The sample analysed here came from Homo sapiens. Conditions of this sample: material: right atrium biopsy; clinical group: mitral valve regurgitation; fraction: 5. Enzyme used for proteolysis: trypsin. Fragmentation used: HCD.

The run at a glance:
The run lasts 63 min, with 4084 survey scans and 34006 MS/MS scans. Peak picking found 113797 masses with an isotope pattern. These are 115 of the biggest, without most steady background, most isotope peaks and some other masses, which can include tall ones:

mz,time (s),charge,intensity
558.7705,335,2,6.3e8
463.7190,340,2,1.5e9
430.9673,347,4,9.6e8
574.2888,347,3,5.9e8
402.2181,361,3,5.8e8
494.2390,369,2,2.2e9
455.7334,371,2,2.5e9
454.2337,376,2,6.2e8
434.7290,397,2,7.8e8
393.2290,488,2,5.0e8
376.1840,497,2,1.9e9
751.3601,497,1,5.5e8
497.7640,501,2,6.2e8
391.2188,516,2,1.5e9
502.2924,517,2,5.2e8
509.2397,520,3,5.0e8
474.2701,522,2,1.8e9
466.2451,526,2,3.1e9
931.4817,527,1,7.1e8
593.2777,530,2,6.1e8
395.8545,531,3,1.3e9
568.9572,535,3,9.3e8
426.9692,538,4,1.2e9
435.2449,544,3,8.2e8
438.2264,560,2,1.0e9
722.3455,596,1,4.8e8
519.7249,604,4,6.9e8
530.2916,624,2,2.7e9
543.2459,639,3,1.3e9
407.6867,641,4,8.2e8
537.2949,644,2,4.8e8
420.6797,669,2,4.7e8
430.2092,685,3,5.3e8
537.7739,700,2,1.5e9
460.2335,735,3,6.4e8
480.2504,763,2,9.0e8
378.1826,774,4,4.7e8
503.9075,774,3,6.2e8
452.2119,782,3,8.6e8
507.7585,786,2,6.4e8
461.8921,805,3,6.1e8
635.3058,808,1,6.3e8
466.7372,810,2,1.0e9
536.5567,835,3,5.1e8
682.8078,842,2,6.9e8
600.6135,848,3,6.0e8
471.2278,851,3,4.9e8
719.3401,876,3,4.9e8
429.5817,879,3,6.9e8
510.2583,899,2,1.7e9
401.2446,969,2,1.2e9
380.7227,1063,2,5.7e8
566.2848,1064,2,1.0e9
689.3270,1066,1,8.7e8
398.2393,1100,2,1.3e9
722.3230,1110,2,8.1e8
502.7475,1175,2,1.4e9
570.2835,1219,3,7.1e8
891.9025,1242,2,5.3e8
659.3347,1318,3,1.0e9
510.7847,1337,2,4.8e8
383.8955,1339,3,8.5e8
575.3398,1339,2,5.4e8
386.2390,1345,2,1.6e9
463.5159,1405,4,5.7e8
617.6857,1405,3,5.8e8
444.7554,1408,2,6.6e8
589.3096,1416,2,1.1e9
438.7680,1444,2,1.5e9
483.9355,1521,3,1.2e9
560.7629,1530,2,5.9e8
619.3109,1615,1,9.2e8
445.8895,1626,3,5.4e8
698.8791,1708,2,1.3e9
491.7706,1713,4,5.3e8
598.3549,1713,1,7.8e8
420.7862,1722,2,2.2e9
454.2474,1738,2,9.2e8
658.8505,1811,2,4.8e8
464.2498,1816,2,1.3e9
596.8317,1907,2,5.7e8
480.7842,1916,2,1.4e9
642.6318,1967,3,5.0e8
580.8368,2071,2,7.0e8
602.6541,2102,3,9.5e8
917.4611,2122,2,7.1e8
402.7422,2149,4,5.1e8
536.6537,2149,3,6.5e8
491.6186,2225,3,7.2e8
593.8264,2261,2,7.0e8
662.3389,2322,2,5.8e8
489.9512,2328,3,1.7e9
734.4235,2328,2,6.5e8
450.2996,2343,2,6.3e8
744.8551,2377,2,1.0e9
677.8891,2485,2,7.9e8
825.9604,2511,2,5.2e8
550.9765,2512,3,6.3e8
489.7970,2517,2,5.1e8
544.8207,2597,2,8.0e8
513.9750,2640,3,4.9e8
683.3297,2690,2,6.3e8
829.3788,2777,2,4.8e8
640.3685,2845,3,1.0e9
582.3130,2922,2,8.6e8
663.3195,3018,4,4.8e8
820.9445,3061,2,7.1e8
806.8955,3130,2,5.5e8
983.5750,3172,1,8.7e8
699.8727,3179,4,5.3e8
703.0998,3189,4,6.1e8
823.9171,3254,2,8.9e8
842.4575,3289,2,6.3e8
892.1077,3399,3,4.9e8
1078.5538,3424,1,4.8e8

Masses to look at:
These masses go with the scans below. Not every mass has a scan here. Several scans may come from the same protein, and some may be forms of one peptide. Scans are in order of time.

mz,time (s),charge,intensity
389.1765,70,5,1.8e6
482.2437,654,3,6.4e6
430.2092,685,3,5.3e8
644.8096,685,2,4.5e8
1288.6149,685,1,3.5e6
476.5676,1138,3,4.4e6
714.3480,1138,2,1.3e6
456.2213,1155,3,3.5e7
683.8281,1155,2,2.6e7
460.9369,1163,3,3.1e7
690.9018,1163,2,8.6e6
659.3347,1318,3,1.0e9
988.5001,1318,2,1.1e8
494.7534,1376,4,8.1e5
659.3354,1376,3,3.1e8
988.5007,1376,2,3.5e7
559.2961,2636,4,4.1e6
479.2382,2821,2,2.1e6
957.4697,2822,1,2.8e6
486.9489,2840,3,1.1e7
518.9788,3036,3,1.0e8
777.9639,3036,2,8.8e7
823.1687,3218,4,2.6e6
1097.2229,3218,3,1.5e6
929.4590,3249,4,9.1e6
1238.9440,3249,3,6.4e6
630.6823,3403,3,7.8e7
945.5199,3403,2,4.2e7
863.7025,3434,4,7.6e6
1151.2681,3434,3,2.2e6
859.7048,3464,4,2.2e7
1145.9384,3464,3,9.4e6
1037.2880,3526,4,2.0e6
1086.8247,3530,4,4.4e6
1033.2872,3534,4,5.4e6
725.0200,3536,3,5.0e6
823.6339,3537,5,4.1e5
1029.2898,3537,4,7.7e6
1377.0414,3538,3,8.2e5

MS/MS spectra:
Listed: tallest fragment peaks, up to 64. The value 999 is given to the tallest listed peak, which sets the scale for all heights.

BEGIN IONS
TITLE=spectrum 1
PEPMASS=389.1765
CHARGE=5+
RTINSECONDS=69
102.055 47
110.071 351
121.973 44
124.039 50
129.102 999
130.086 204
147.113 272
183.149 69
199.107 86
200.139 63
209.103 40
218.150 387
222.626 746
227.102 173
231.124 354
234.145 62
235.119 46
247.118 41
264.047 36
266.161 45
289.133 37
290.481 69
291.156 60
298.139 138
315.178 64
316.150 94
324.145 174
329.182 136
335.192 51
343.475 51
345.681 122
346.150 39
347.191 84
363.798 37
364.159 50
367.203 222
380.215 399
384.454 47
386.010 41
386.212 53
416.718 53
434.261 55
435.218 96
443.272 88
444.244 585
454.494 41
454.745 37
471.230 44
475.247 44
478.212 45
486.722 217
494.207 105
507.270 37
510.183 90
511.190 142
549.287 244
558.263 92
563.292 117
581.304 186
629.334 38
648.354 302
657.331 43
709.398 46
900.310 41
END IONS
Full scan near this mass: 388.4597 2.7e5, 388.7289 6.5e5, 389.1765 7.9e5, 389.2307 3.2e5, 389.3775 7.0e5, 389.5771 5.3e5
Fragment ions: -
Sequence: no confident match

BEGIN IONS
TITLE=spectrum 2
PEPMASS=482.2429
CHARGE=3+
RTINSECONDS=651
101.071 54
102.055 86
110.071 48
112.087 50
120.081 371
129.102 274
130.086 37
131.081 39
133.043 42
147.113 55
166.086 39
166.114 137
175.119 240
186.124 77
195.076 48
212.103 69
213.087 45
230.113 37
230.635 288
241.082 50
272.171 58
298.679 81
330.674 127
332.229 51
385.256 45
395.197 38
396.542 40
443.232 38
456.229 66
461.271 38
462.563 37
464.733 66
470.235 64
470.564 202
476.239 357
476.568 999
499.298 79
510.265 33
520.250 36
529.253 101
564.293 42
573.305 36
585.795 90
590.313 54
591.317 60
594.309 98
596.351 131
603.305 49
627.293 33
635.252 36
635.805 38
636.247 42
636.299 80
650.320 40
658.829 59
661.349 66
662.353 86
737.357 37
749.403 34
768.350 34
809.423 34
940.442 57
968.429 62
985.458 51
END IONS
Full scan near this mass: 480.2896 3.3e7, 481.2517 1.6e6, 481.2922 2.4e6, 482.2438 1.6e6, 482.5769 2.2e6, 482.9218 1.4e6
Fragment ions:
* 175.119 = y1
* 166.114 = y2²⁺
* 230.635 = y3²⁺
* 330.674 = y5²⁺
* 395.197 = y6²⁺
* 594.309 = y9²⁺
* 396.542 = y9³⁺
* 658.829 = y10²⁺
* 985.458 = b8
* 635.805 = b10²⁺
* 443.232 = y3-NH3
* 464.733 = y7-NH3²⁺
* 529.253 = y8-NH3²⁺
* 585.795 = y9-NH3²⁺
* 650.320 = y10-NH3²⁺
* 241.082 = b2-NH3
* 768.350 = b6-NH3
* 968.429 = b8-NH3
* 627.293 = b10-NH3²⁺
* 101.071 = a1
* 230.113 = a2
* 476.239 = prec-H2O³⁺
* 476.568 = prec-NH3³⁺
* 102.055 = immonium E
* 112.087 = immonium R-NH3
Sequence: QELEREAEERR
Match confidence: high

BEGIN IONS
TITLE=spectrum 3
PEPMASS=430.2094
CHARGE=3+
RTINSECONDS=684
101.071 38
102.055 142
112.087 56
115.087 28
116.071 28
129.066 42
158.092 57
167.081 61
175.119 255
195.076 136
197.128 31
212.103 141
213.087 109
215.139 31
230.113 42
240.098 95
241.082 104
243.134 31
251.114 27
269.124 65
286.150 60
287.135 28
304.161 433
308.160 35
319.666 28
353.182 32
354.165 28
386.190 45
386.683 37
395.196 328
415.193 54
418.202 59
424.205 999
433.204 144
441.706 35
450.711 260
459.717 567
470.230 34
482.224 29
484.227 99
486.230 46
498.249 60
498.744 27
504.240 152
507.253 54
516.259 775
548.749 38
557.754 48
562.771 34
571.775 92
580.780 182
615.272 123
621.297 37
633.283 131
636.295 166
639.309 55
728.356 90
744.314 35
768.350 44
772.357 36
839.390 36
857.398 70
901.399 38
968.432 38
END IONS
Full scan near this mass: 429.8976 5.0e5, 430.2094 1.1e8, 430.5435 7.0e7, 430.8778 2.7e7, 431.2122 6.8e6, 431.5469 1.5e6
Compared with scan 2, this peptide measures about 156.10 Da lighter. The peaks in common include that scan's y1. Moved by the same mass, divided by the ion's charge: that scan's b10²⁺ to 557.754 (b9²⁺ here), y9²⁺ to 516.259 (y8²⁺ here), y10²⁺ to 580.780 (y9²⁺ here).
Fragment ions:
* 175.119 = y1
* 304.161 = y2
* 433.204 = y3
* 504.240 = y4
* 633.283 = y5
* 395.196 = y6²⁺
* 459.717 = y7²⁺
* 516.259 = y8²⁺
* 580.780 = y9²⁺
* 557.754 = b9²⁺
* 158.092 = y1-NH3
* 286.150 = y2-H2O
* 287.135 = y2-NH3
* 415.193 = y3-H2O
* 486.230 = y4-H2O
* 615.272 = y5-H2O
* 772.357 = y6-NH3
* 386.190 = y6-H2O²⁺
* 386.683 = y6-NH3²⁺
* 901.399 = y7-NH3
* 450.711 = y7-H2O²⁺
* 507.253 = y8-H2O²⁺
* 571.775 = y9-H2O²⁺
* 240.098 = b2-H2O
* 241.082 = b2-NH3
* 353.182 = b3-H2O
* 354.165 = b3-NH3
* 482.224 = b4-H2O
* 639.309 = b5-NH3
* 319.666 = b5-H2O²⁺
* 768.350 = b6-NH3
* 839.390 = b7-NH3
* 968.432 = b8-NH3
* 484.227 = b8-H2O²⁺
* 548.749 = b9-H2O²⁺
* 101.071 = a1
* 230.113 = a2
* 424.205 = prec-H2O³⁺
* 215.139 = internal EL-CO
* 243.134 = internal EL
* 102.055 = immonium E
* 112.087 = immonium R-NH3
Sequence: QELEREAEER
Match confidence: high

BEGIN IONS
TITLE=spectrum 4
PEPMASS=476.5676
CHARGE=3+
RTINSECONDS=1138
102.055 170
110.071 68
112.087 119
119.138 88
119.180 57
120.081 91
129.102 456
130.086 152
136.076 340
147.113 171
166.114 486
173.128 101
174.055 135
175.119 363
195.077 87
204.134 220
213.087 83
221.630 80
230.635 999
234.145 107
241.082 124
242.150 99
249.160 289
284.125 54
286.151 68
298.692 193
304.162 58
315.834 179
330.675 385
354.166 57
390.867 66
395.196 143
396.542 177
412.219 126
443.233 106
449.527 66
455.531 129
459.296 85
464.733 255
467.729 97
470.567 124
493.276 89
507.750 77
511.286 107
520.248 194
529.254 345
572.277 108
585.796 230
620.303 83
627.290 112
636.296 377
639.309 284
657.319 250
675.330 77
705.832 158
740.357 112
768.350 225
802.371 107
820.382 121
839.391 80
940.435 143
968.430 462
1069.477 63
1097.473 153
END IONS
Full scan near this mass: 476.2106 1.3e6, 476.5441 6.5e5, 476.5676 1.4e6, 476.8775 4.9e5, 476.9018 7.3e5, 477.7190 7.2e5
Against scan 2, the neutral mass is about 17.03 Da lighter. Shared peaks include that scan's y1, y2²⁺, y3²⁺, y5²⁺, y6²⁺ and y9³⁺. Shifted by that mass, divided by the ion's charge: scan 2's b8 to 968.430, b10²⁺ to 627.290.
Fragment ions:
* 175.119 = y1
* 166.114 = y2²⁺
* 230.635 = y3²⁺
* 330.675 = y5²⁺
* 395.196 = y6²⁺
* 396.542 = y9³⁺
* 241.082 = b2
* 354.166 = b3
* 639.309 = b5
* 768.350 = b6
* 839.391 = b7
* 968.430 = b8
* 1097.473 = b9
* 627.290 = b10²⁺
* 443.233 = y3-NH3
* 221.630 = y3-H2O²⁺
* 572.277 = y4-NH3
* 286.151 = y4-H2O²⁺
* 464.733 = y7-NH3²⁺
* 529.254 = y8-NH3²⁺
* 585.796 = y9-NH3²⁺
* 213.087 = a2
* 740.357 = a6
* 940.435 = a8
* 1069.477 = a9
* 470.567 = prec-H2O³⁺
* 102.055 = immonium E
* 112.087 = immonium R-NH3
Sequence: [Gln->pyro-Glu]-QELEREAEERR
Match confidence: high

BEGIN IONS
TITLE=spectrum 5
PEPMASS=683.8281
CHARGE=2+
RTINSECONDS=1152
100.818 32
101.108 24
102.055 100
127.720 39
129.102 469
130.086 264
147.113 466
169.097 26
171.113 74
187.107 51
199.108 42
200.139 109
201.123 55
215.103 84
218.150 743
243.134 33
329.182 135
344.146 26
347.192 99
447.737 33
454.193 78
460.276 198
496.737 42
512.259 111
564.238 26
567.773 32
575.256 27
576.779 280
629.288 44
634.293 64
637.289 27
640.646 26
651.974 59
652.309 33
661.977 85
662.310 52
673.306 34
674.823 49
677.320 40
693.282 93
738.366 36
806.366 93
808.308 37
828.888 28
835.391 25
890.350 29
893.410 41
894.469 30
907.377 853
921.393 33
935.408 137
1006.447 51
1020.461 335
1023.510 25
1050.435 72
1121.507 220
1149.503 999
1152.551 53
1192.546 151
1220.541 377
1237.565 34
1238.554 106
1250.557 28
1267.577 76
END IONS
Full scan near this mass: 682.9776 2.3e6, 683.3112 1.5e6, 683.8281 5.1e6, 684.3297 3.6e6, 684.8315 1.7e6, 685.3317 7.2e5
Fragment ions:
* 147.113 = y1
* 218.150 = y2
* 347.192 = y3
* 460.276 = y4
* 738.366 = y6
* 894.469 = y7
* 447.737 = y7²⁺
* 1023.510 = y8
* 512.259 = y8²⁺
* 1152.551 = y9
* 576.779 = y9²⁺
* 1267.577 = y10
* 634.293 = y10²⁺
* 215.103 = b2
* 344.146 = b3
* 629.288 = b5
* 907.377 = b7
* 454.193 = b7²⁺
* 1020.461 = b8
* 1149.503 = b9
* 575.256 = b9²⁺
* 1220.541 = b10
* 129.102 = y1-H2O
* 130.086 = y1-NH3
* 200.139 = y2-H2O
* 201.123 = y2-NH3
* 329.182 = y3-H2O
* 567.773 = y9-H2O²⁺
* 1250.557 = y10-NH3
* 890.350 = b7-NH3
* 187.107 = a2
* 1121.507 = a9
* 1192.546 = a10
* 674.823 = prec-H2O²⁺
* 243.134 = internal IE
* 564.238 = internal ERYD
* 101.108 = immonium K
* 102.055 = immonium E
Sequence: VDEERYDIEAK
Match confidence: high

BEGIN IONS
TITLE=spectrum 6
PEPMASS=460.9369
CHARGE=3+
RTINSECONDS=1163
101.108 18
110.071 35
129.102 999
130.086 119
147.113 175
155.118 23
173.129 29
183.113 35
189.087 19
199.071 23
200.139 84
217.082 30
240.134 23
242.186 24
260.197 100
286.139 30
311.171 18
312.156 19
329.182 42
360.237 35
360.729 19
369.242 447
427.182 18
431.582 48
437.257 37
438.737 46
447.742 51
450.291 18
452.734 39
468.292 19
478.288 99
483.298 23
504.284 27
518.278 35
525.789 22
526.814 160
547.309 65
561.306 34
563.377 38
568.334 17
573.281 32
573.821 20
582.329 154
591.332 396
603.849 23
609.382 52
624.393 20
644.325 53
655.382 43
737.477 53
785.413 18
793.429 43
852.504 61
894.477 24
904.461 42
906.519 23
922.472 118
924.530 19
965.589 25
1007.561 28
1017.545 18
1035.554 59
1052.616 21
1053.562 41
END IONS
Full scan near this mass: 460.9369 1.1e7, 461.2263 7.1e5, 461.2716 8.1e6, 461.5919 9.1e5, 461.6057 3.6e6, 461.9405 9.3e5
Fragment ions:
* 147.113 = y1
* 260.197 = y2
* 468.292 = y4
* 624.393 = y5
* 737.477 = y6
* 369.242 = y6²⁺
* 852.504 = y7
* 965.589 = y8
* 483.298 = y8²⁺
* 1052.616 = y9
* 526.814 = y9²⁺
* 591.332 = y10²⁺
* 655.382 = y11²⁺
* 437.257 = y11³⁺
* 200.139 = b2
* 329.182 = b3
* 644.325 = b6
* 561.306 = b10²⁺
* 129.102 = y1-H2O
* 130.086 = y1-NH3
* 242.186 = y2-H2O
* 360.729 = y6-NH3²⁺
* 582.329 = y10-H2O²⁺
* 183.113 = b2-NH3
* 311.171 = b3-H2O
* 312.156 = b3-NH3
* 189.087 = internal ES-CO
* 199.071 = internal ES-H2O
* 217.082 = internal ES
* 478.288 = internal LRAH
* 101.108 = immonium K
* 110.071 = immonium H
Sequence: AKESLDLRAHLK
Match confidence: high

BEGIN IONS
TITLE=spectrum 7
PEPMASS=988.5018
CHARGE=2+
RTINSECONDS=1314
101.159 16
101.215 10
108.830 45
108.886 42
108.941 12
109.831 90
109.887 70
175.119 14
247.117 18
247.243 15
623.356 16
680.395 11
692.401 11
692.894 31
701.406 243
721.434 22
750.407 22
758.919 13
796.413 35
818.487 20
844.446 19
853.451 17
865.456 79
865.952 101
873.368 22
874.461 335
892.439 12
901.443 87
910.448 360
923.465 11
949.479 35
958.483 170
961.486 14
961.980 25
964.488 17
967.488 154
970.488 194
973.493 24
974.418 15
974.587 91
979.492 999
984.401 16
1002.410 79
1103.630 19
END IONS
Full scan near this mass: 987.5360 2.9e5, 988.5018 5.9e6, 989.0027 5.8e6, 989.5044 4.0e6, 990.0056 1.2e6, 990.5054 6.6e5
Fragment ions:
* 175.119 = y1
* 721.434 = y7
* 974.587 = y9
* 1103.630 = y10
* 701.406 = y13²⁺
* 758.919 = y14²⁺
* 874.461 = y17²⁺
* 873.368 = b9
* 1002.410 = b10
* 901.443 = b18²⁺
* 692.401 = y13-H2O²⁺
* 692.894 = y13-NH3²⁺
* 750.407 = y14-NH3²⁺
* 865.456 = y17-H2O²⁺
* 865.952 = y17-NH3²⁺
* 923.465 = y18-NH3²⁺
* 984.401 = b10-H2O
* 892.439 = b18-H2O²⁺
* 974.418 = a10
* 979.492 = prec-H2O²⁺
Sequence: [Acetyl]-ADGSSDAAREPRPAPAPIR
Match confidence: fairly high

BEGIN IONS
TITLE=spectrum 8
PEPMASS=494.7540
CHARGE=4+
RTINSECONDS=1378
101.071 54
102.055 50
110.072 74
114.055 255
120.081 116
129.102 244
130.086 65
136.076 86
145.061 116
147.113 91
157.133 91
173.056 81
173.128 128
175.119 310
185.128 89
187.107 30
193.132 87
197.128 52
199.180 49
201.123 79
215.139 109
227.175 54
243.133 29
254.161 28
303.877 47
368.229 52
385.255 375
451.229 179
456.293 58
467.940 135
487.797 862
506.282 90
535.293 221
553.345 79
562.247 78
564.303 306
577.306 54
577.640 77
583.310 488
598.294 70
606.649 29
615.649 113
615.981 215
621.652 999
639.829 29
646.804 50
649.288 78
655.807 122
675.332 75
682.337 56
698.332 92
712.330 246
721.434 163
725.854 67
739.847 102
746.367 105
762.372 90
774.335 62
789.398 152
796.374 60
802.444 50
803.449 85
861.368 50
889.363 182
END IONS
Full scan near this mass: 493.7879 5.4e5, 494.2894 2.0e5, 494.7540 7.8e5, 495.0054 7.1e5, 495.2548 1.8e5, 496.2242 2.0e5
Fragment ions:
* 175.119 = y1
* 385.255 = y3
* 193.132 = y3²⁺
* 456.293 = y4
* 553.345 = y5
* 721.434 = y7
* 487.797 = y9²⁺
* 467.940 = y13³⁺
* 506.282 = y14³⁺
* 535.293 = y15³⁺
* 564.303 = y16³⁺
* 583.310 = y17³⁺
* 621.652 = y18³⁺
* 114.055 = b1
* 712.330 = b14²⁺
* 796.374 = b16²⁺
* 368.229 = y3-NH3
* 145.061 = internal GS
* 173.056 = internal DG
* 254.161 = internal PR
* 102.055 = immonium E
Sequence: [Acetyl]-ADGSSDAAREPRPAPAPIR
Match confidence: high

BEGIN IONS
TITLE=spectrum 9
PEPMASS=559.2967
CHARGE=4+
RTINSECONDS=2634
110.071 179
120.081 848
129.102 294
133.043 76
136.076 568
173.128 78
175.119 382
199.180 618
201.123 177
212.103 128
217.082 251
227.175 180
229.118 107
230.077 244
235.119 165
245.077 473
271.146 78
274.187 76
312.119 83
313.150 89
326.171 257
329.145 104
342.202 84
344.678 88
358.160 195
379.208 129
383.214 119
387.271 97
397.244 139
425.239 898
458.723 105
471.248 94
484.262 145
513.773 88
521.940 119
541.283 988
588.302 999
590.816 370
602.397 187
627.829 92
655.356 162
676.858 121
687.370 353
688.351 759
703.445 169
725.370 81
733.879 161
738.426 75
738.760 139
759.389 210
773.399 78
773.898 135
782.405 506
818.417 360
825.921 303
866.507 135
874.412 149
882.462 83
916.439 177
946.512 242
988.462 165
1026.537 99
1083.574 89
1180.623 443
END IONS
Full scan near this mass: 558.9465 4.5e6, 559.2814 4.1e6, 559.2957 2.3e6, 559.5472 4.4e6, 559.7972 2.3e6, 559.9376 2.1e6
Fragment ions:
* 175.119 = y1
* 379.208 = y3
* 655.356 = y5
* 818.417 = y6
* 946.512 = y7
* 1083.574 = y8
* 1180.623 = y9
* 590.816 = y9²⁺
* 676.858 = y11²⁺
* 733.879 = y12²⁺
* 782.405 = y13²⁺
* 521.940 = y13³⁺
* 825.921 = y14²⁺
* 227.175 = b2
* 342.202 = b3
* 471.248 = b4
* 882.462 = b8
* 725.370 = y12-NH3²⁺
* 773.399 = y13-H2O²⁺
* 773.898 = y13-NH3²⁺
* 199.180 = a2
* 173.128 = internal LS-CO
* 201.123 = internal LS
* 212.103 = internal PN
* 217.082 = internal DE-CO
* 229.118 = internal LD
* 235.119 = internal PH
* 245.077 = internal DE
* 313.150 = internal PNT
* 358.160 = internal LDE
* 110.071 = immonium H
* 120.081 = immonium F
* 136.076 = immonium Y
Sequence: LLDELSPNTAPHKYYIGFR
Match confidence: high
Further peaks fit a co-eluting peptide: M[Oxidation]EFDIC[Carbamidomethyl]YTSVLKR, 3+, precursor 559.94. Ions: y5 602.397, y6 703.445, y7 866.507, y8 1026.537

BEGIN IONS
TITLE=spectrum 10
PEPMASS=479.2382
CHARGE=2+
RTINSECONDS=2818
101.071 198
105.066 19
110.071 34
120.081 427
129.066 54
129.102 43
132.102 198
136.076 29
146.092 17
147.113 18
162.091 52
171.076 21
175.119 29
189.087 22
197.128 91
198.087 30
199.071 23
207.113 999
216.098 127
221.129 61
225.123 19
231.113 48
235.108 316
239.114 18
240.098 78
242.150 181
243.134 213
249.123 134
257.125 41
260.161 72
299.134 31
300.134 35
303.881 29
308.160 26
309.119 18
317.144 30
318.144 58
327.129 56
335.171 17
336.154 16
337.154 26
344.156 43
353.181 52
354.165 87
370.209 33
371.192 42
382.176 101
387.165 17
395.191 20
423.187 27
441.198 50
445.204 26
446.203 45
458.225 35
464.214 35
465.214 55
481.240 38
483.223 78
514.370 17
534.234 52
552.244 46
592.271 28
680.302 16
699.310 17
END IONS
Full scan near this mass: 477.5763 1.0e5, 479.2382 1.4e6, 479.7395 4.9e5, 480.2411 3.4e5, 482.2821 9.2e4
Fragment ions:
* 132.102 = y1
* 260.161 = y2
* 235.108 = b2
* 382.176 = b3
* 483.223 = b4
* 242.150 = y2-H2O
* 243.134 = y2-NH3
* 370.209 = y3-H2O
* 371.192 = y3-NH3
* 458.225 = y4-NH3
* 465.214 = b4-H2O
* 552.244 = b5-H2O
* 680.302 = b6-H2O
* 207.113 = a2
* 171.076 = internal TS-H2O
* 189.087 = internal TS
* 198.087 = internal SQ-H2O
* 216.098 = internal SQ
* 221.129 = internal FT-CO
* 231.113 = internal FT-H2O
* 249.123 = internal FT
* 257.125 = internal QQ
* 299.134 = internal TSQ-H2O
* 317.144 = internal TSQ
* 318.144 = internal FTS-H2O
* 336.154 = internal FTS
* 344.156 = internal SQQ
* 445.204 = internal TSQQ
* 464.214 = internal FTSQ
* 101.071 = immonium Q
* 120.081 = immonium F
Sequence: SFFTSQQL
Match confidence: high

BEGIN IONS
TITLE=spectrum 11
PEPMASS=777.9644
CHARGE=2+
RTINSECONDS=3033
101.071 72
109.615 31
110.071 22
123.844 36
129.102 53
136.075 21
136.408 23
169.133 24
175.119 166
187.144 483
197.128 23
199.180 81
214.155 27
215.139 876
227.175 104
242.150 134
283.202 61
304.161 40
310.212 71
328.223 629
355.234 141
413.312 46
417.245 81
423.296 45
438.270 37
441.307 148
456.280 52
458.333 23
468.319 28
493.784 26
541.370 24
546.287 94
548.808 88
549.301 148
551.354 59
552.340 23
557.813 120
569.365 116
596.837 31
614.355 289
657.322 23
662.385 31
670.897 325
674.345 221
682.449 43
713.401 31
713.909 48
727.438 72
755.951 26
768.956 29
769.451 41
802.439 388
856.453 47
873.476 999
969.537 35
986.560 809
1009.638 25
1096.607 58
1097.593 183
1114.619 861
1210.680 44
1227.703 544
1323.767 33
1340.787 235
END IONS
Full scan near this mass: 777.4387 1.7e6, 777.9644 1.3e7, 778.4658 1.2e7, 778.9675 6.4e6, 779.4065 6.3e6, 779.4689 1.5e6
Fragment ions:
* 175.119 = y1
* 304.161 = y2
* 417.245 = y3
* 546.287 = y4
* 674.345 = y5
* 802.439 = y6
* 873.476 = y7
* 986.560 = y8
* 493.784 = y8²⁺
* 1114.619 = y9
* 557.813 = y9²⁺
* 1227.703 = y10
* 614.355 = y10²⁺
* 1340.787 = y11
* 670.897 = y11²⁺
* 727.438 = y12²⁺
* 215.139 = b2
* 328.223 = b3
* 441.307 = b4
* 569.365 = b5
* 682.449 = b6
* 1009.638 = b9
* 657.322 = y5-NH3
* 856.453 = y7-NH3
* 969.537 = y8-NH3
* 1096.607 = y9-H2O
* 1097.593 = y9-NH3
* 548.808 = y9-H2O²⁺
* 549.301 = y9-NH3²⁺
* 1210.680 = y10-NH3
* 1323.767 = y11-NH3
* 662.385 = y11-NH3²⁺
* 197.128 = b2-H2O
* 310.212 = b3-H2O
* 423.296 = b4-H2O
* 551.354 = b5-H2O
* 552.340 = b5-NH3
* 187.144 = a2
* 413.312 = a4
* 541.370 = a5
* 768.956 = prec-H2O²⁺
* 769.451 = prec-NH3²⁺
* 199.180 = internal LL-CO
* 214.155 = internal LQ-CO
* 227.175 = internal LL
* 242.150 = internal LQ
* 355.234 = internal LLQ
* 468.319 = internal LLLQ
* 101.071 = immonium Q
Sequence: TLLLQIAKQELER
Match confidence: high

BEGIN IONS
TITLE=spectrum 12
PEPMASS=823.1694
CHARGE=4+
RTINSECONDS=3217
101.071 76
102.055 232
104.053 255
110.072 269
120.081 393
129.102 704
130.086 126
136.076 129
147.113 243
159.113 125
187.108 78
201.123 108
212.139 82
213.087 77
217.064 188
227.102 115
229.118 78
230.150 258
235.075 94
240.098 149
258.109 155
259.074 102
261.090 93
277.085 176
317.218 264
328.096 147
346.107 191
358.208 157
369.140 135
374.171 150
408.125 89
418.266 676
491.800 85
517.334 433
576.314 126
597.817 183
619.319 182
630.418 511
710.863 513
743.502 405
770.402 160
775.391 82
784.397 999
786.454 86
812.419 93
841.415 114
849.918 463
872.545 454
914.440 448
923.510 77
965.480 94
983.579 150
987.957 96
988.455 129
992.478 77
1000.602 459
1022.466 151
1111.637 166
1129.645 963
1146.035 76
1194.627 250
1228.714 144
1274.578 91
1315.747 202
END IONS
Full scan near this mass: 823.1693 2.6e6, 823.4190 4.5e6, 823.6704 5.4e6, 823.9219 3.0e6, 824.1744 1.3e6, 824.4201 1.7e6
Fragment ions:
* 147.113 = y1
* 317.218 = y3
* 159.113 = y3²⁺
* 418.266 = y4
* 517.334 = y5
* 630.418 = y6
* 743.502 = y7
* 872.545 = y8
* 1000.602 = y9
* 1129.645 = y10
* 1228.714 = y11
* 1315.747 = y12
* 230.150 = b2
* 358.208 = b3
* 576.314 = b5
* 786.454 = b7
* 923.510 = b8
* 1194.627 = b11
* 597.817 = b11²⁺
* 710.863 = b13²⁺
* 784.397 = b14²⁺
* 849.918 = b15²⁺
* 914.440 = b16²⁺
* 987.957 = b17²⁺
* 129.102 = y1-H2O
* 130.086 = y1-NH3
* 201.123 = y4-NH3²⁺
* 983.579 = y9-NH3
* 491.800 = y9-H2O²⁺
* 1111.637 = y10-H2O
* 212.139 = b2-H2O
* 775.391 = b14-H2O²⁺
* 1022.466 = b18-H2O²⁺
* 187.108 = internal SV
* 217.064 = internal M[Oxidation]S-H2O
* 227.102 = internal PE
* 229.118 = internal VE
* 235.075 = internal M[Oxidation]S
* 240.098 = internal EQ-H2O
* 258.109 = internal EQ
* 259.074 = internal EM[Oxidation]-H2O
* 261.090 = internal ME
* 277.085 = internal EM[Oxidation]
* 374.171 = internal PEF
* 408.125 = internal MEM[Oxidation]
* 619.319 = internal PIHAEA
* 101.071 = immonium Q
* 102.055 = immonium E
* 104.053 = immonium M
* 110.072 = immonium H
* 120.081 = immonium F
* 988.455 = b17²⁺ isotope
Sequence: TKQFAPIHAEAPEFMEM[Oxidation]SVEQEILVTGIK
Match confidence: high

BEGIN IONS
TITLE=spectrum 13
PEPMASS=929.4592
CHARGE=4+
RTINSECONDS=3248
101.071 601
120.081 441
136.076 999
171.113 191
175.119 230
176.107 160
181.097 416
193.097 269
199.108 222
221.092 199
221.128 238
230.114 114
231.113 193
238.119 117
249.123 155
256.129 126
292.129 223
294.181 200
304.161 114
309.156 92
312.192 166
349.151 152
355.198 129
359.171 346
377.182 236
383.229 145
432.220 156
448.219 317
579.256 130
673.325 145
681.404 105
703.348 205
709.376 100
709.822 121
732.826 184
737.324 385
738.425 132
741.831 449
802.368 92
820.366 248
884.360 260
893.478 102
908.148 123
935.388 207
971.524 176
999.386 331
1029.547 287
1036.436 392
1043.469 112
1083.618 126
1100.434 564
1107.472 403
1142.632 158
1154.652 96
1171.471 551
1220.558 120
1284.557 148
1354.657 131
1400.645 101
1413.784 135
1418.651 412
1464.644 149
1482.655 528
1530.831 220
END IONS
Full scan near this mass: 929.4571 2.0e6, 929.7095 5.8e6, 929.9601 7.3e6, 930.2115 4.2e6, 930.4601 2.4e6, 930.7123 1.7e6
Fragment ions:
* 175.119 = y1
* 304.161 = y2
* 432.220 = y3
* 579.256 = y4
* 737.324 = y6
* 884.360 = y7
* 999.386 = y8
* 1100.434 = y9
* 1171.471 = y10
* 1284.557 = y11
* 1482.655 = y13
* 741.831 = y13²⁺
* 249.123 = b2
* 377.182 = b3
* 448.219 = b4
* 709.376 = b14²⁺
* 1530.831 = b15
* 893.478 = b18²⁺
* 971.524 = b20²⁺
* 673.325 = y6-CH4SO
* 820.366 = y7-CH4SO
* 935.388 = y8-CH4SO
* 1036.436 = y9-CH4SO
* 1107.472 = y10-CH4SO
* 1220.558 = y11-CH4SO
* 1418.651 = y13-CH4SO
* 1464.644 = y13-H2O
* 732.826 = y13-H2O²⁺
* 231.113 = b2-H2O
* 359.171 = b3-H2O
* 802.368 = b8-H2O
* 221.128 = a2
* 171.113 = internal LG
* 181.097 = internal PT-H2O
* 193.097 = internal GY-CO
* 199.108 = internal PT
* 221.092 = internal GY
* 230.114 = internal TQ
* 238.119 = internal PSA-H2O
* 256.129 = internal PSA
* 292.129 = internal YQ
* 294.181 = internal PTL-H2O
* 312.192 = internal PTL
* 349.151 = internal GYQ
* 355.198 = internal PSAV
* 383.229 = internal PTLA
* 101.071 = immonium Q
* 120.081 = immonium F
* 136.076 = immonium Y
Sequence: FTQAGSEVSALLGRIPSAVGYQPTLATDM[Oxidation]GTM[Oxidation]QER
Match confidence: high

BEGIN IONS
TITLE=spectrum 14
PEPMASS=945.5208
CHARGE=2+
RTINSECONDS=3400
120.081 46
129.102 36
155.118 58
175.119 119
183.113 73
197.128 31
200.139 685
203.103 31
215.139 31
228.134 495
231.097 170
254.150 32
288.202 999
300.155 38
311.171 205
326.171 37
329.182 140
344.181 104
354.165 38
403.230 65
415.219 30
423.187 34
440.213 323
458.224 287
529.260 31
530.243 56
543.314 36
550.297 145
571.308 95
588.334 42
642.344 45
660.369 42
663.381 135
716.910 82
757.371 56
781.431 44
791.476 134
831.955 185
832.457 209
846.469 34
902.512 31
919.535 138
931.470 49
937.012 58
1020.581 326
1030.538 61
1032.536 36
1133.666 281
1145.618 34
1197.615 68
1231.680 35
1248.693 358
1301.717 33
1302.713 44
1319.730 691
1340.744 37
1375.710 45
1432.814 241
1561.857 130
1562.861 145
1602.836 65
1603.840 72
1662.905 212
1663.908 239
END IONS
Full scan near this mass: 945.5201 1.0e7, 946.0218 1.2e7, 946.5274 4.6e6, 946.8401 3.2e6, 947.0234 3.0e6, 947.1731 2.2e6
Fragment ions:
* 175.119 = y1
* 288.202 = y2
* 403.230 = y3
* 550.297 = y4
* 663.381 = y5
* 791.476 = y6
* 919.535 = y7
* 1020.581 = y8
* 1133.666 = y9
* 1248.693 = y10
* 1319.730 = y11
* 660.369 = y11²⁺
* 1432.814 = y12
* 716.910 = y12²⁺
* 1561.857 = y13
* 781.431 = y13²⁺
* 1662.905 = y14
* 831.955 = y14²⁺
* 228.134 = b2
* 329.182 = b3
* 458.224 = b4
* 571.308 = b5
* 642.344 = b6
* 757.371 = b7
* 1340.744 = b12
* 1602.836 = b14
* 902.512 = y7-NH3
* 1301.717 = y11-H2O
* 1302.713 = y11-NH3
* 311.171 = b3-H2O
* 440.213 = b4-H2O
* 200.139 = a2
* 543.314 = a5
* 937.012 = prec-NH3²⁺
* 197.128 = internal IT-H2O
* 203.103 = internal TE-CO
* 215.139 = internal IT
* 231.097 = internal TE
* 300.155 = internal IAD
* 326.171 = internal ITE-H2O
* 344.181 = internal ITE
* 415.219 = internal TEIA
* 120.081 = immonium F
* 832.457 = y14²⁺ isotope
* 1562.861 = y13 isotope
* 1603.840 = b14 isotope
* 1663.908 = y14 isotope
Sequence: NITEIADLTQKIFDLR
Match confidence: high
Further peaks fit a co-eluting peptide: KLDSLTTSFGFPVGAATLVDEVGVDVAK, 3+, precursor 946.17. Ions: y6 588.334, y9 931.470, y10 1030.538, b11 1197.615

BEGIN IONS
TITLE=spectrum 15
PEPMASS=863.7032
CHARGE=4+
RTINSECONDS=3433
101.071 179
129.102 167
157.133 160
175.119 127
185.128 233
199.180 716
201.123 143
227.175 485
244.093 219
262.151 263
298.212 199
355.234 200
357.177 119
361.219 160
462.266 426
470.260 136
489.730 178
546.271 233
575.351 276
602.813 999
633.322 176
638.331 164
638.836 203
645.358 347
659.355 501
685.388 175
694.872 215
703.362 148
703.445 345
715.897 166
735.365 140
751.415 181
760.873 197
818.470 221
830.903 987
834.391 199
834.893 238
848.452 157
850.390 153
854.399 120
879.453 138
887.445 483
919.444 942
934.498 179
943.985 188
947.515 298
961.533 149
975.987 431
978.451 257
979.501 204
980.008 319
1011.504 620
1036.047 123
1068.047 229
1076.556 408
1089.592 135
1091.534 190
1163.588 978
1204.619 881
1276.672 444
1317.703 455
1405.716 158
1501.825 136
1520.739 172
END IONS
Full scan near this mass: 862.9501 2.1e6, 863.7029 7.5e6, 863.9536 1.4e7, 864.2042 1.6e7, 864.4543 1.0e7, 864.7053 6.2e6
Fragment ions:
* 175.119 = y1
* 262.151 = y2
* 361.219 = y3
* 462.266 = y4
* 575.351 = y5
* 703.445 = y6
* 818.470 = y7
* 947.515 = y8
* 1076.556 = y9
* 1163.588 = y10
* 1276.672 = y11
* 638.836 = y11²⁺
* 1405.716 = y12
* 703.362 = y12²⁺
* 1520.739 = y13
* 760.873 = y13²⁺
* 834.391 = y14²⁺
* 919.444 = y16²⁺
* 975.987 = y17²⁺
* 1011.504 = y18²⁺
* 1068.047 = y19²⁺
* 227.175 = b2
* 355.234 = b3
* 470.260 = b4
* 633.322 = b5
* 848.452 = b7
* 961.533 = b8
* 1089.592 = b9
* 1204.619 = b10
* 602.813 = b10²⁺
* 1317.703 = b11
* 659.355 = b11²⁺
* 715.897 = b12²⁺
* 1501.825 = b13
* 751.415 = b13²⁺
* 887.445 = y16-CH4SO²⁺
* 943.985 = y17-CH4SO²⁺
* 979.501 = y18-CH4SO²⁺
* 1036.047 = y19-CH4SO²⁺
* 199.180 = a2
* 157.133 = internal IA-CO
* 185.128 = internal IA
* 201.123 = internal SL
* 244.093 = internal QD
* 298.212 = internal IIA
* 357.177 = internal LQD
* 101.071 = immonium Q
* 834.893 = y14²⁺ isotope
* 980.008 = y18-CH4SO²⁺ isotope
Sequence: ILQDYKSLQDIIAILGM[Oxidation]DELSEEDKLTVSR
Match confidence: high

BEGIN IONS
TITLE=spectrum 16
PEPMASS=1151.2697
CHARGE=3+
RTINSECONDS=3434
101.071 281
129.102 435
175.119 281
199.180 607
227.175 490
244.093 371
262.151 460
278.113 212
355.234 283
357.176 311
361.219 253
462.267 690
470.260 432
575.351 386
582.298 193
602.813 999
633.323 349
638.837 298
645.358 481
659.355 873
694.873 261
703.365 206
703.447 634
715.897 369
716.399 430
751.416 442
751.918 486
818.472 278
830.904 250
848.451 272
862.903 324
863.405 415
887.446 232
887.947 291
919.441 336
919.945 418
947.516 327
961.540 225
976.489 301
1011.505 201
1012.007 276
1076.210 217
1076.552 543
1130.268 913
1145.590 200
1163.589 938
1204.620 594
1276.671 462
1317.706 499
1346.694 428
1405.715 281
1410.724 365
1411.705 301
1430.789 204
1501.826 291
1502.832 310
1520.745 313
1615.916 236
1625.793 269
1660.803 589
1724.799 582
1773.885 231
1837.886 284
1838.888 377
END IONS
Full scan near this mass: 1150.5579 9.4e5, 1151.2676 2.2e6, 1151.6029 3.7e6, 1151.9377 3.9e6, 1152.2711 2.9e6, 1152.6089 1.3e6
The same neutral mass as scan 15, in a different charge state and at about the same time. Recurring here: that scan's y10, y11, y11²⁺, y12, y12²⁺, y13, y16²⁺ and y18²⁺.
Fragment ions:
* 175.119 = y1
* 262.151 = y2
* 361.219 = y3
* 462.267 = y4
* 575.351 = y5
* 703.447 = y6
* 818.472 = y7
* 947.516 = y8
* 1076.552 = y9
* 1163.589 = y10
* 582.298 = y10²⁺
* 1276.671 = y11
* 638.837 = y11²⁺
* 1405.715 = y12
* 703.365 = y12²⁺
* 1520.745 = y13
* 1724.799 = y15
* 862.903 = y15²⁺
* 1837.886 = y16
* 919.441 = y16²⁺
* 1011.505 = y18²⁺
* 227.175 = b2
* 355.234 = b3
* 470.260 = b4
* 633.323 = b5
* 848.451 = b7
* 961.540 = b8
* 1204.620 = b10
* 602.813 = b10²⁺
* 1317.706 = b11
* 659.355 = b11²⁺
* 1430.789 = b12
* 715.897 = b12²⁺
* 1501.826 = b13
* 751.416 = b13²⁺
* 1660.803 = y15-CH4SO
* 830.904 = y15-CH4SO²⁺
* 1773.885 = y16-CH4SO
* 887.446 = y16-CH4SO²⁺
* 199.180 = a2
* 1145.590 = prec-NH3³⁺
* 244.093 = internal QD
* 357.176 = internal LQD
* 101.071 = immonium Q
* 716.399 = b12²⁺ isotope
* 751.918 = b13²⁺ isotope
* 863.405 = y15²⁺ isotope
* 887.947 = y16-CH4SO²⁺ isotope
* 919.945 = y16²⁺ isotope
* 1012.007 = y18²⁺ isotope
* 1502.832 = b13 isotope
* 1838.888 = y16 isotope
Sequence: ILQDYKSLQDIIAILGM[Oxidation]DELSEEDKLTVSR
Match confidence: high

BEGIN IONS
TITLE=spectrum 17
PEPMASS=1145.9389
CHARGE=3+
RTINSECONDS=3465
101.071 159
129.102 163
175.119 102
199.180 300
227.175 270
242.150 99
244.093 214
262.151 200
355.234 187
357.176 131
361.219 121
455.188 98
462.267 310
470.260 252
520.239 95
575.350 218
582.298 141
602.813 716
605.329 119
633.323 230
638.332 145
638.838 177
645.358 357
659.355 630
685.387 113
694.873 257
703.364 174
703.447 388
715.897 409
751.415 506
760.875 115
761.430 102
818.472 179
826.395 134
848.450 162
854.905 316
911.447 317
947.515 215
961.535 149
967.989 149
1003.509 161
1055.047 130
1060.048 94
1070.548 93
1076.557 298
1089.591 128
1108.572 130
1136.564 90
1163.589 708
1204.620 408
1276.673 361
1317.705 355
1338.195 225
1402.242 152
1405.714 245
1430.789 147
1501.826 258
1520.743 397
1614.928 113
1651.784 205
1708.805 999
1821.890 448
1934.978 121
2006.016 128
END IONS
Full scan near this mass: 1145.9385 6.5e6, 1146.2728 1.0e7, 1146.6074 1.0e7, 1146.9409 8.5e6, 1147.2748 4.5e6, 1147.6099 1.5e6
Relative to scan 15, this peptide measures about 15.99 Da lighter. The peaks in common include scan 15's y9, y10, y11, y11²⁺, y12, y12²⁺, y13 and y13²⁺. Moved by the same mass, divided by the ion's charge: scan 15's y14²⁺ to 826.395, y16²⁺ to 911.447, y17²⁺ to 967.989, y18²⁺ to 1003.509, y19²⁺ to 1060.048.
Fragment ions:
* 175.119 = y1
* 262.151 = y2
* 361.219 = y3
* 462.267 = y4
* 575.350 = y5
* 703.447 = y6
* 818.472 = y7
* 947.515 = y8
* 1076.557 = y9
* 1163.589 = y10
* 582.298 = y10²⁺
* 1276.673 = y11
* 638.838 = y11²⁺
* 1405.714 = y12
* 703.364 = y12²⁺
* 1520.743 = y13
* 760.875 = y13²⁺
* 1651.784 = y14
* 826.395 = y14²⁺
* 1708.805 = y15
* 854.905 = y15²⁺
* 1821.890 = y16
* 911.447 = y16²⁺
* 1934.978 = y17
* 967.989 = y17²⁺
* 2006.016 = y18
* 1003.509 = y18²⁺
* 1060.048 = y19²⁺
* 1338.195 = y24²⁺
* 1402.242 = y25²⁺
* 1070.548 = y28³⁺
* 227.175 = b2
* 355.234 = b3
* 470.260 = b4
* 633.323 = b5
* 848.450 = b7
* 961.535 = b8
* 1089.591 = b9
* 1204.620 = b10
* 602.813 = b10²⁺
* 1317.705 = b11
* 659.355 = b11²⁺
* 1430.789 = b12
* 715.897 = b12²⁺
* 1501.826 = b13
* 751.415 = b13²⁺
* 199.180 = a2
* 605.329 = a5
* 242.150 = internal LQ
* 244.093 = internal QD
* 357.176 = internal LQD
* 520.239 = internal LQDY
* 101.071 = immonium Q
Sequence: ILQDYKSLQDIIAILGMDELSEEDKLTVSR
Match confidence: high

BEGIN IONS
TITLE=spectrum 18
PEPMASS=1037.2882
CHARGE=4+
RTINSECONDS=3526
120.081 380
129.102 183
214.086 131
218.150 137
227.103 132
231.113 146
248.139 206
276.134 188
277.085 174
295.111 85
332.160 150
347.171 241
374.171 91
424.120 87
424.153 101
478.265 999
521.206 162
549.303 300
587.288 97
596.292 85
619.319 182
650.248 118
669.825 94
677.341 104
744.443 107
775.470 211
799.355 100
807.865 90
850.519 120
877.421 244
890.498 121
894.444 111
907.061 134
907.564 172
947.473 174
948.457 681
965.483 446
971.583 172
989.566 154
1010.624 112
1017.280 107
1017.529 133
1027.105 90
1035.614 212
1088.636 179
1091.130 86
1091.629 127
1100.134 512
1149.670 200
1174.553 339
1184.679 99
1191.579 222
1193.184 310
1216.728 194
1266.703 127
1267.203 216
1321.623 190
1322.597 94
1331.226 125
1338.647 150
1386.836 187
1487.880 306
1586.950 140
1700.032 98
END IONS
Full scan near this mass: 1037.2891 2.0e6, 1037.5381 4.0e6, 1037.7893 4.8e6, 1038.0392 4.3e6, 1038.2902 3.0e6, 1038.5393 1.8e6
Fragment ions:
* 218.150 = y2
* 478.265 = y4
* 549.303 = y5
* 775.470 = y7
* 890.498 = y8
* 989.566 = y9
* 1088.636 = y10
* 1216.728 = y11
* 1386.836 = y13
* 1487.880 = y14
* 744.443 = y14²⁺
* 1586.950 = y15
* 1700.032 = y16
* 850.519 = y16²⁺
* 907.061 = y17²⁺
* 971.583 = y18²⁺
* 1035.614 = y19²⁺
* 1100.134 = y20²⁺
* 1149.670 = y21²⁺
* 1193.184 = y22²⁺
* 1266.703 = y23²⁺
* 1331.226 = y24²⁺
* 276.134 = b2
* 347.171 = b3
* 894.444 = b8
* 965.483 = b9
* 1191.579 = b11
* 596.292 = b11²⁺
* 1338.647 = b12
* 669.825 = b12²⁺
* 807.865 = b14²⁺
* 129.102 = y1-H2O
* 1027.105 = y19-NH3²⁺
* 1091.130 = y20-H2O²⁺
* 1091.629 = y20-NH3²⁺
* 1184.679 = y22-NH3²⁺
* 677.341 = b6-NH3
* 877.421 = b8-NH3
* 947.473 = b9-H2O
* 948.457 = b9-NH3
* 1174.553 = b11-NH3
* 587.288 = b11-H2O²⁺
* 1321.623 = b12-NH3
* 799.355 = b14-NH3²⁺
* 248.139 = a2
* 227.103 = internal PE
* 277.085 = internal M[Oxidation]E
* 295.111 = internal FM[Oxidation]
* 332.160 = internal APY
* 374.171 = internal PEF
* 424.120 = internal M[Oxidation]EM[Oxidation]
* 424.153 = internal EFM[Oxidation]
* 521.206 = internal PEFM[Oxidation]
* 619.319 = internal PIHAEA
* 650.248 = internal PEFM[Oxidation]E
* 120.081 = immonium F
* 907.564 = y17²⁺ isotope
* 1267.203 = y23²⁺ isotope
Sequence: QFAPIHAEAPEFM[Oxidation]EM[Oxidation]SVEQEILVTGIKVVDLLAPYAK
Match confidence: high

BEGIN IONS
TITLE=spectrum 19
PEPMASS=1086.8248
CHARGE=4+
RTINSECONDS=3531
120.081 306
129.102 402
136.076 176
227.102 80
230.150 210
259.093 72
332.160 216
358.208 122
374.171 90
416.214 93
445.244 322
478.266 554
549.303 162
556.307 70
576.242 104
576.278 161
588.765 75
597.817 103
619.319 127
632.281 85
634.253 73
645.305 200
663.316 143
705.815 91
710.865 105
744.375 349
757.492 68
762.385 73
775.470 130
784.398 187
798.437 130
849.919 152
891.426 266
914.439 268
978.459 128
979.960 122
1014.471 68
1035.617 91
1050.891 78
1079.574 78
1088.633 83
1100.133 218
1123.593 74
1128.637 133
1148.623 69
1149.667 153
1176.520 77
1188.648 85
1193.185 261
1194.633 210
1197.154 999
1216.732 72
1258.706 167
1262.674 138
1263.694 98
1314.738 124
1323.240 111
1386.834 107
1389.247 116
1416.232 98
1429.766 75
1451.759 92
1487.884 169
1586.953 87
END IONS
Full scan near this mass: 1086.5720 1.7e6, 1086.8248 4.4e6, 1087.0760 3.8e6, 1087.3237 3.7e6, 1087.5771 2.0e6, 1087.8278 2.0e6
Fragment ions:
* 478.266 = y4
* 549.303 = y5
* 775.470 = y7
* 1088.633 = y10
* 1216.732 = y11
* 1386.834 = y13
* 1487.884 = y14
* 1586.953 = y15
* 1035.617 = y19²⁺
* 1100.133 = y20²⁺
* 1149.667 = y21²⁺
* 1193.185 = y22²⁺
* 1258.706 = y23²⁺
* 230.150 = b2
* 358.208 = b3
* 1123.593 = b10
* 1194.633 = b11
* 597.817 = b11²⁺
* 710.865 = b13²⁺
* 784.398 = b14²⁺
* 849.919 = b15²⁺
* 914.439 = b16²⁺
* 979.960 = b17²⁺
* 129.102 = y1-H2O
* 1014.471 = b18-H2O²⁺
* 227.102 = internal PE
* 332.160 = internal APY
* 374.171 = internal PEF
* 445.244 = internal LAPY
* 619.319 = internal PIHAEA
* 634.253 = internal PEFME
* 120.081 = immonium F
* 136.076 = immonium Y
Sequence: TKQFAPIHAEAPEFMEMSVEQEILVTGIKVVDLLAPYAK picked at isotope +1
Match confidence: high

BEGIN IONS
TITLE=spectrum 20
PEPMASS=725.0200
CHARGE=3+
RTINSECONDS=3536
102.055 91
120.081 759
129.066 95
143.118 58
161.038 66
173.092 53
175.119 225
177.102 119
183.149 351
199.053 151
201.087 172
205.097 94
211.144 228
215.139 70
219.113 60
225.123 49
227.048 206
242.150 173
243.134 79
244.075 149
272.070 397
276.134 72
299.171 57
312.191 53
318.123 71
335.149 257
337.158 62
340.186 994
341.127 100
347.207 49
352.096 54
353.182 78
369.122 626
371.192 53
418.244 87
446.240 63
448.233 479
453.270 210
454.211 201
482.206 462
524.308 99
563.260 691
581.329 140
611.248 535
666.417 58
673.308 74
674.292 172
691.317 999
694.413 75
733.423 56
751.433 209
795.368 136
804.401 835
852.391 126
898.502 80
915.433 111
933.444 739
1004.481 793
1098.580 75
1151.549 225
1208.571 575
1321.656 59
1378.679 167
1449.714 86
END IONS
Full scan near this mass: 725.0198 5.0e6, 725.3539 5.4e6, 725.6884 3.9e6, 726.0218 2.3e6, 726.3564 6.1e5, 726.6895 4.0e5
Fragment ions:
* 175.119 = y1
* 335.149 = y2
* 448.233 = y3
* 563.260 = y4
* 691.317 = y5
* 804.401 = y6
* 933.444 = y7
* 1004.481 = y8
* 1151.549 = y9
* 1208.571 = y10
* 1321.656 = y11
* 1378.679 = y12
* 1449.714 = y13
* 272.070 = b2
* 369.122 = b3
* 482.206 = b4
* 611.248 = b5
* 795.368 = b7
* 852.391 = b8
* 318.123 = y2-NH3
* 673.308 = y5-H2O
* 674.292 = y5-NH3
* 337.158 = y5-H2O²⁺
* 915.433 = y7-H2O
* 352.096 = b3-NH3
* 244.075 = a2
* 341.127 = a3
* 454.211 = a4
* 129.066 = internal AG
* 173.092 = internal AE-CO
* 177.102 = internal GF-CO
* 183.149 = internal PL-CO
* 201.087 = internal AE
* 205.097 = internal GF
* 211.144 = internal PL
* 215.139 = internal LE-CO
* 219.113 = internal FA
* 225.123 = internal LE-H2O
* 242.150 = internal LQ
* 243.134 = internal LE
* 276.134 = internal GFA
* 299.171 = internal AGLG
* 340.186 = internal PLE
* 353.182 = internal ELQ-H2O
* 371.192 = internal ELQ
* 453.270 = internal PLEL
* 524.308 = internal PLELA
* 581.329 = internal PLELAG
* 102.055 = immonium E
* 120.081 = immonium F
Sequence: C[Carbamidomethyl]Q[Ammonia-loss]PLELAGLGFAELQDLC[Carbamidomethyl]R
Match confidence: medium

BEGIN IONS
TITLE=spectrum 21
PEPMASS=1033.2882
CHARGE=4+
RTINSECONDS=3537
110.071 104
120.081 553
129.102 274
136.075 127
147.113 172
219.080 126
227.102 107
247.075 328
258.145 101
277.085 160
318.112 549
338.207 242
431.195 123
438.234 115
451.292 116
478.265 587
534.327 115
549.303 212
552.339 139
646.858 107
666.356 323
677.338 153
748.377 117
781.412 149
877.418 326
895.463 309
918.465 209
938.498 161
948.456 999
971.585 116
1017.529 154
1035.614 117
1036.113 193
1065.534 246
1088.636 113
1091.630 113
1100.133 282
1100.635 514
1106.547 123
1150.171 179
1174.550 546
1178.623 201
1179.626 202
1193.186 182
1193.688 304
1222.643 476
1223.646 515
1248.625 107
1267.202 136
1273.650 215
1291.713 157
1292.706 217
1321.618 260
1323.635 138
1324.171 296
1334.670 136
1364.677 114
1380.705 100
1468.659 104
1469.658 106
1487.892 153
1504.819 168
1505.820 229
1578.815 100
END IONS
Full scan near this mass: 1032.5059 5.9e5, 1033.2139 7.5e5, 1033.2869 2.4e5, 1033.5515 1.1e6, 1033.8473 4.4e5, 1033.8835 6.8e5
Relative to scan 18, this peptide measures about 16.00 Da lighter. Recurring here: scan 18's y4, y5, y10, y14, y18²⁺, y19²⁺, y20²⁺ and y22²⁺.
Fragment ions:
* 147.113 = y1
* 478.265 = y4
* 549.303 = y5
* 1088.636 = y10
* 1487.892 = y14
* 971.585 = y18²⁺
* 1035.614 = y19²⁺
* 1100.133 = y20²⁺
* 1193.186 = y22²⁺
* 129.102 = y1-H2O
* 1091.630 = y20-NH3²⁺
* 677.338 = b6-NH3
* 748.377 = b7-NH3
* 877.418 = b8-NH3
* 948.456 = b9-NH3
* 1174.550 = b11-NH3
* 1321.618 = b12-NH3
* 1468.659 = b13-NH3
* 258.145 = internal VTG
* 110.071 = immonium H
* 120.081 = immonium F
* 136.075 = immonium Y
* 1036.113 = y19²⁺ isotope
* 1100.635 = y20²⁺ isotope
* 1193.688 = y22²⁺ isotope
* 1469.658 = b13-NH3 isotope
Sequence: QFAPIHAEAPEFM[Oxidation]EMSVEQEILVTGIKVVDLLAPYAK
Match confidence: medium
Also possible: QFAPIHAEAPEFMEM[Oxidation]SVEQEILVTGIKVVDLLAPYAK (very low)
These differ only in where the modification sits.

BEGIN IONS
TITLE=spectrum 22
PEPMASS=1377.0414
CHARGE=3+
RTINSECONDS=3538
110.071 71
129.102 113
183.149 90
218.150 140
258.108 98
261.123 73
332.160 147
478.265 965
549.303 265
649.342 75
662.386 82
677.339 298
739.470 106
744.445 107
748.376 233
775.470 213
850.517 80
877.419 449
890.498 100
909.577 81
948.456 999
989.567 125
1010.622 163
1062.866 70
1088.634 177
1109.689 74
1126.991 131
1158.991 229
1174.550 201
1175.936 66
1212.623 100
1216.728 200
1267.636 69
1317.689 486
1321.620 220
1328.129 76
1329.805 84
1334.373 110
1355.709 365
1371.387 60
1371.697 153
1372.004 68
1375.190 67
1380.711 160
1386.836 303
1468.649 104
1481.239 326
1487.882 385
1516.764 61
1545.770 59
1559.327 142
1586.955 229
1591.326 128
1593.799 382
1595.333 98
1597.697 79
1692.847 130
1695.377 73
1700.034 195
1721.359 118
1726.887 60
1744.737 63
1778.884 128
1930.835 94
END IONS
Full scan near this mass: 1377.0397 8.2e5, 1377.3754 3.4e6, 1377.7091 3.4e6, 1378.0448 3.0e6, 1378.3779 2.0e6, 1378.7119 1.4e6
Compared with scan 18, this peptide measures about 17.02 Da lighter. Shared peaks include that scan's y10, y11, y13, y14, y14²⁺, y15, y16 and y16²⁺. Moved by the same mass: that scan's b8 to 877.419, b9 to 948.456, b11 to 1174.550, b12 to 1321.620.
Fragment ions:
* 218.150 = y2
* 478.265 = y4
* 549.303 = y5
* 662.386 = y6
* 775.470 = y7
* 890.498 = y8
* 989.567 = y9
* 1088.634 = y10
* 1216.728 = y11
* 1329.805 = y12
* 1386.836 = y13
* 1487.882 = y14
* 744.445 = y14²⁺
* 1586.955 = y15
* 1700.034 = y16
* 850.517 = y16²⁺
* 1591.326 = y28²⁺
* 1726.887 = y31²⁺
* 677.339 = b6
* 748.376 = b7
* 877.419 = b8
* 948.456 = b9
* 1174.550 = b11
* 1321.620 = b12
* 1468.649 = b13
* 1597.697 = b14
* 1744.737 = b15
* 1930.835 = b17
* 1158.991 = b20²⁺
* 129.102 = y1-H2O
* 1559.327 = y28-CH4SO²⁺
* 649.342 = a6
* 1355.709 = prec-CH4SO³⁺
* 258.108 = internal EQ
* 261.123 = internal PY
* 332.160 = internal APY
* 110.071 = immonium H
Sequence: [Gln->pyro-Glu]-QFAPIHAEAPEFM[Oxidation]EM[Oxidation]SVEQEILVTGIKVVDLLAPYAK
Match confidence: high

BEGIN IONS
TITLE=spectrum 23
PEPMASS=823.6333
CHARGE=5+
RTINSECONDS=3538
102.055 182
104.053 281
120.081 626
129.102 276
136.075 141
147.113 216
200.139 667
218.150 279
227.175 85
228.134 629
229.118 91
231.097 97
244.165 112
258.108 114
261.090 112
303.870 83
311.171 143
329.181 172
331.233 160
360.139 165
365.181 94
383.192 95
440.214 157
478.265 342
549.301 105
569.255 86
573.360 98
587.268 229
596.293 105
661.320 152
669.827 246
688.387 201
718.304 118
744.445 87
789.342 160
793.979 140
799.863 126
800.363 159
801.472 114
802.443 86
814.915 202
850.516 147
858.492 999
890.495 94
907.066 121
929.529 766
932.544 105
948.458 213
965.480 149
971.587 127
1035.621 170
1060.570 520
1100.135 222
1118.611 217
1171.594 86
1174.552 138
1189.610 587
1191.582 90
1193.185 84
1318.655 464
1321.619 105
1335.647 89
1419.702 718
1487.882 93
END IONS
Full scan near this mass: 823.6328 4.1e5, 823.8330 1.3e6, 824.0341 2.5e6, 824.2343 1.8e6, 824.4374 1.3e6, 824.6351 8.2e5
Compared with scan 18, the neutral mass is about 31.99 Da lighter. Recurring here: that scan's y14, y14²⁺, y16²⁺, y17²⁺, y18²⁺, y19²⁺, y20²⁺ and y22²⁺.
Fragment ions:
* 147.113 = y1
* 218.150 = y2
* 478.265 = y4
* 549.301 = y5
* 890.495 = y8
* 1487.882 = y14
* 744.445 = y14²⁺
* 793.979 = y15²⁺
* 850.516 = y16²⁺
* 907.066 = y17²⁺
* 971.587 = y18²⁺
* 1035.621 = y19²⁺
* 1100.135 = y20²⁺
* 1193.185 = y22²⁺
* 965.480 = b9
* 1191.582 = b11
* 596.293 = b11²⁺
* 669.827 = b12²⁺
* 799.863 = b14²⁺
* 129.102 = y1-H2O
* 200.139 = y2-H2O
* 948.458 = b9-NH3
* 1174.552 = b11-NH3
* 1321.619 = b12-NH3
* 661.320 = b12-NH3²⁺
* 102.055 = immonium E
* 104.053 = immonium M
* 120.081 = immonium F
* 136.075 = immonium Y
* 800.363 = b14²⁺ isotope
Sequence: QFAPIHAEAPEFMEMSVEQEILVTGIKVVDLLAPYAK
Match confidence: fairly high

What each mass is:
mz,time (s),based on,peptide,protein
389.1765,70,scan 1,not assigned,-
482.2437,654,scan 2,QELEREAEERR,TNNI3
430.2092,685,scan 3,QELEREAEER,TNNI3
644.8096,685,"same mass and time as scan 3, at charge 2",QELEREAEER,TNNI3
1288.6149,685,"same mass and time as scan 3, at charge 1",QELEREAEER,TNNI3
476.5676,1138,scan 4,[Gln->pyro-Glu]-QELEREAEERR,TNNI3
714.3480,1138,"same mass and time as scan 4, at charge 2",[Gln->pyro-Glu]-QELEREAEERR,TNNI3
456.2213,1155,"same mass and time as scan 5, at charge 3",VDEERYDIEAK,TNNI3 (or a close relative)
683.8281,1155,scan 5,VDEERYDIEAK,TNNI3 (or a close relative)
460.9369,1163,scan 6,AKESLDLRAHLK,TNNI3
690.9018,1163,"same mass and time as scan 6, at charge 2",AKESLDLRAHLK,TNNI3
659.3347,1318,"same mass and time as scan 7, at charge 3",[Acetyl]-ADGSSDAAREPRPAPAPIR,TNNI3
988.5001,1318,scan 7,[Acetyl]-ADGSSDAAREPRPAPAPIR,TNNI3
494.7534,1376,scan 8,[Acetyl]-ADGSSDAAREPRPAPAPIR,TNNI3
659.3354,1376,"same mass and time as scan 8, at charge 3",[Acetyl]-ADGSSDAAREPRPAPAPIR,TNNI3
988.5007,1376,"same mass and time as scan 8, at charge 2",[Acetyl]-ADGSSDAAREPRPAPAPIR,TNNI3
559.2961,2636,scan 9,LLDELSPNTAPHKYYIGFR,FECH
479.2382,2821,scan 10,SFFTSQQL,FECH
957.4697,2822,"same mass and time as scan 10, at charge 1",SFFTSQQL,FECH
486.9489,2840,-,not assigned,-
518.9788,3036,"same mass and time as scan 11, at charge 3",TLLLQIAKQELER,TNNI3
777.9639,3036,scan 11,TLLLQIAKQELER,TNNI3
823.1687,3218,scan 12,TKQFAPIHAEAPEFMEM[Oxidation]SVEQEILVTGIK,ATP5F1B
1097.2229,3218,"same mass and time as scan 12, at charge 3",TKQFAPIHAEAPEFMEM[Oxidation]SVEQEILVTGIK,ATP5F1B
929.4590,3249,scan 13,FTQAGSEVSALLGRIPSAVGYQPTLATDM[Oxidation]GTM[Oxidation]QER,ATP5F1B
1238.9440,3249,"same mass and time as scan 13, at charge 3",FTQAGSEVSALLGRIPSAVGYQPTLATDM[Oxidation]GTM[Oxidation]QER,ATP5F1B
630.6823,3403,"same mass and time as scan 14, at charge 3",NITEIADLTQKIFDLR,TNNI3
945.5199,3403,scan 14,NITEIADLTQKIFDLR,TNNI3
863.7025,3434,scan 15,ILQDYKSLQDIIAILGM[Oxidation]DELSEEDKLTVSR,ATP5F1B
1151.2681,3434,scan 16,ILQDYKSLQDIIAILGM[Oxidation]DELSEEDKLTVSR,ATP5F1B
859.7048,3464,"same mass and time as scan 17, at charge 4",ILQDYKSLQDIIAILGMDELSEEDKLTVSR,ATP5F1B
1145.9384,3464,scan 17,ILQDYKSLQDIIAILGMDELSEEDKLTVSR,ATP5F1B
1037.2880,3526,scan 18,QFAPIHAEAPEFM[Oxidation]EM[Oxidation]SVEQEILVTGIKVVDLLAPYAK,ATP5F1B
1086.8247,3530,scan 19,TKQFAPIHAEAPEFMEMSVEQEILVTGIKVVDLLAPYAK picked at isotope +1,ATP5F1B
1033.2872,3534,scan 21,QFAPIHAEAPEFM[Oxidation]EMSVEQEILVTGIKVVDLLAPYAK (site uncertain),ATP5F1B
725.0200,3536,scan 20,C[Carbamidomethyl]Q[Ammonia-loss]PLELAGLGFAELQDLC[Carbamidomethyl]R (uncertain),"TNNI3, if the peptide is right"
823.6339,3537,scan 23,QFAPIHAEAPEFMEMSVEQEILVTGIKVVDLLAPYAK,ATP5F1B
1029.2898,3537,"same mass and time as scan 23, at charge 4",QFAPIHAEAPEFMEMSVEQEILVTGIKVVDLLAPYAK,ATP5F1B
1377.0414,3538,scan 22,[Gln->pyro-Glu]-QFAPIHAEAPEFM[Oxidation]EM[Oxidation]SVEQEILVTGIKVVDLLAPYAK,ATP5F1B

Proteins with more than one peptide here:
- Scans 2, 3, 4, 5, 6, 7, 8, 11 and 14: 7 peptides of Troponin I, cardiac muscle (TNNI3, P19429). These scans cover residues 2-20, 51-69, 107-117, 121-136 and 163-174 of its 210 residues. 1 of the peptides could also come from a close relative. Scan 20 may belong here too.
- Scans 9 and 10: 2 peptides of Ferrochelatase, mitochondrial (FECH, P22830). These scans cover residues 146-164 and 416-423 of its 423 residues.
- Scans 12, 13, 15, 16, 17, 18, 19, 21, 22 and 23: 5 peptides of ATP synthase F(1) complex subunit beta, mitochondrial (ATP5F1B, P06576). These scans cover residues 160-198, 311-345 and 427-456 of its 529 residues.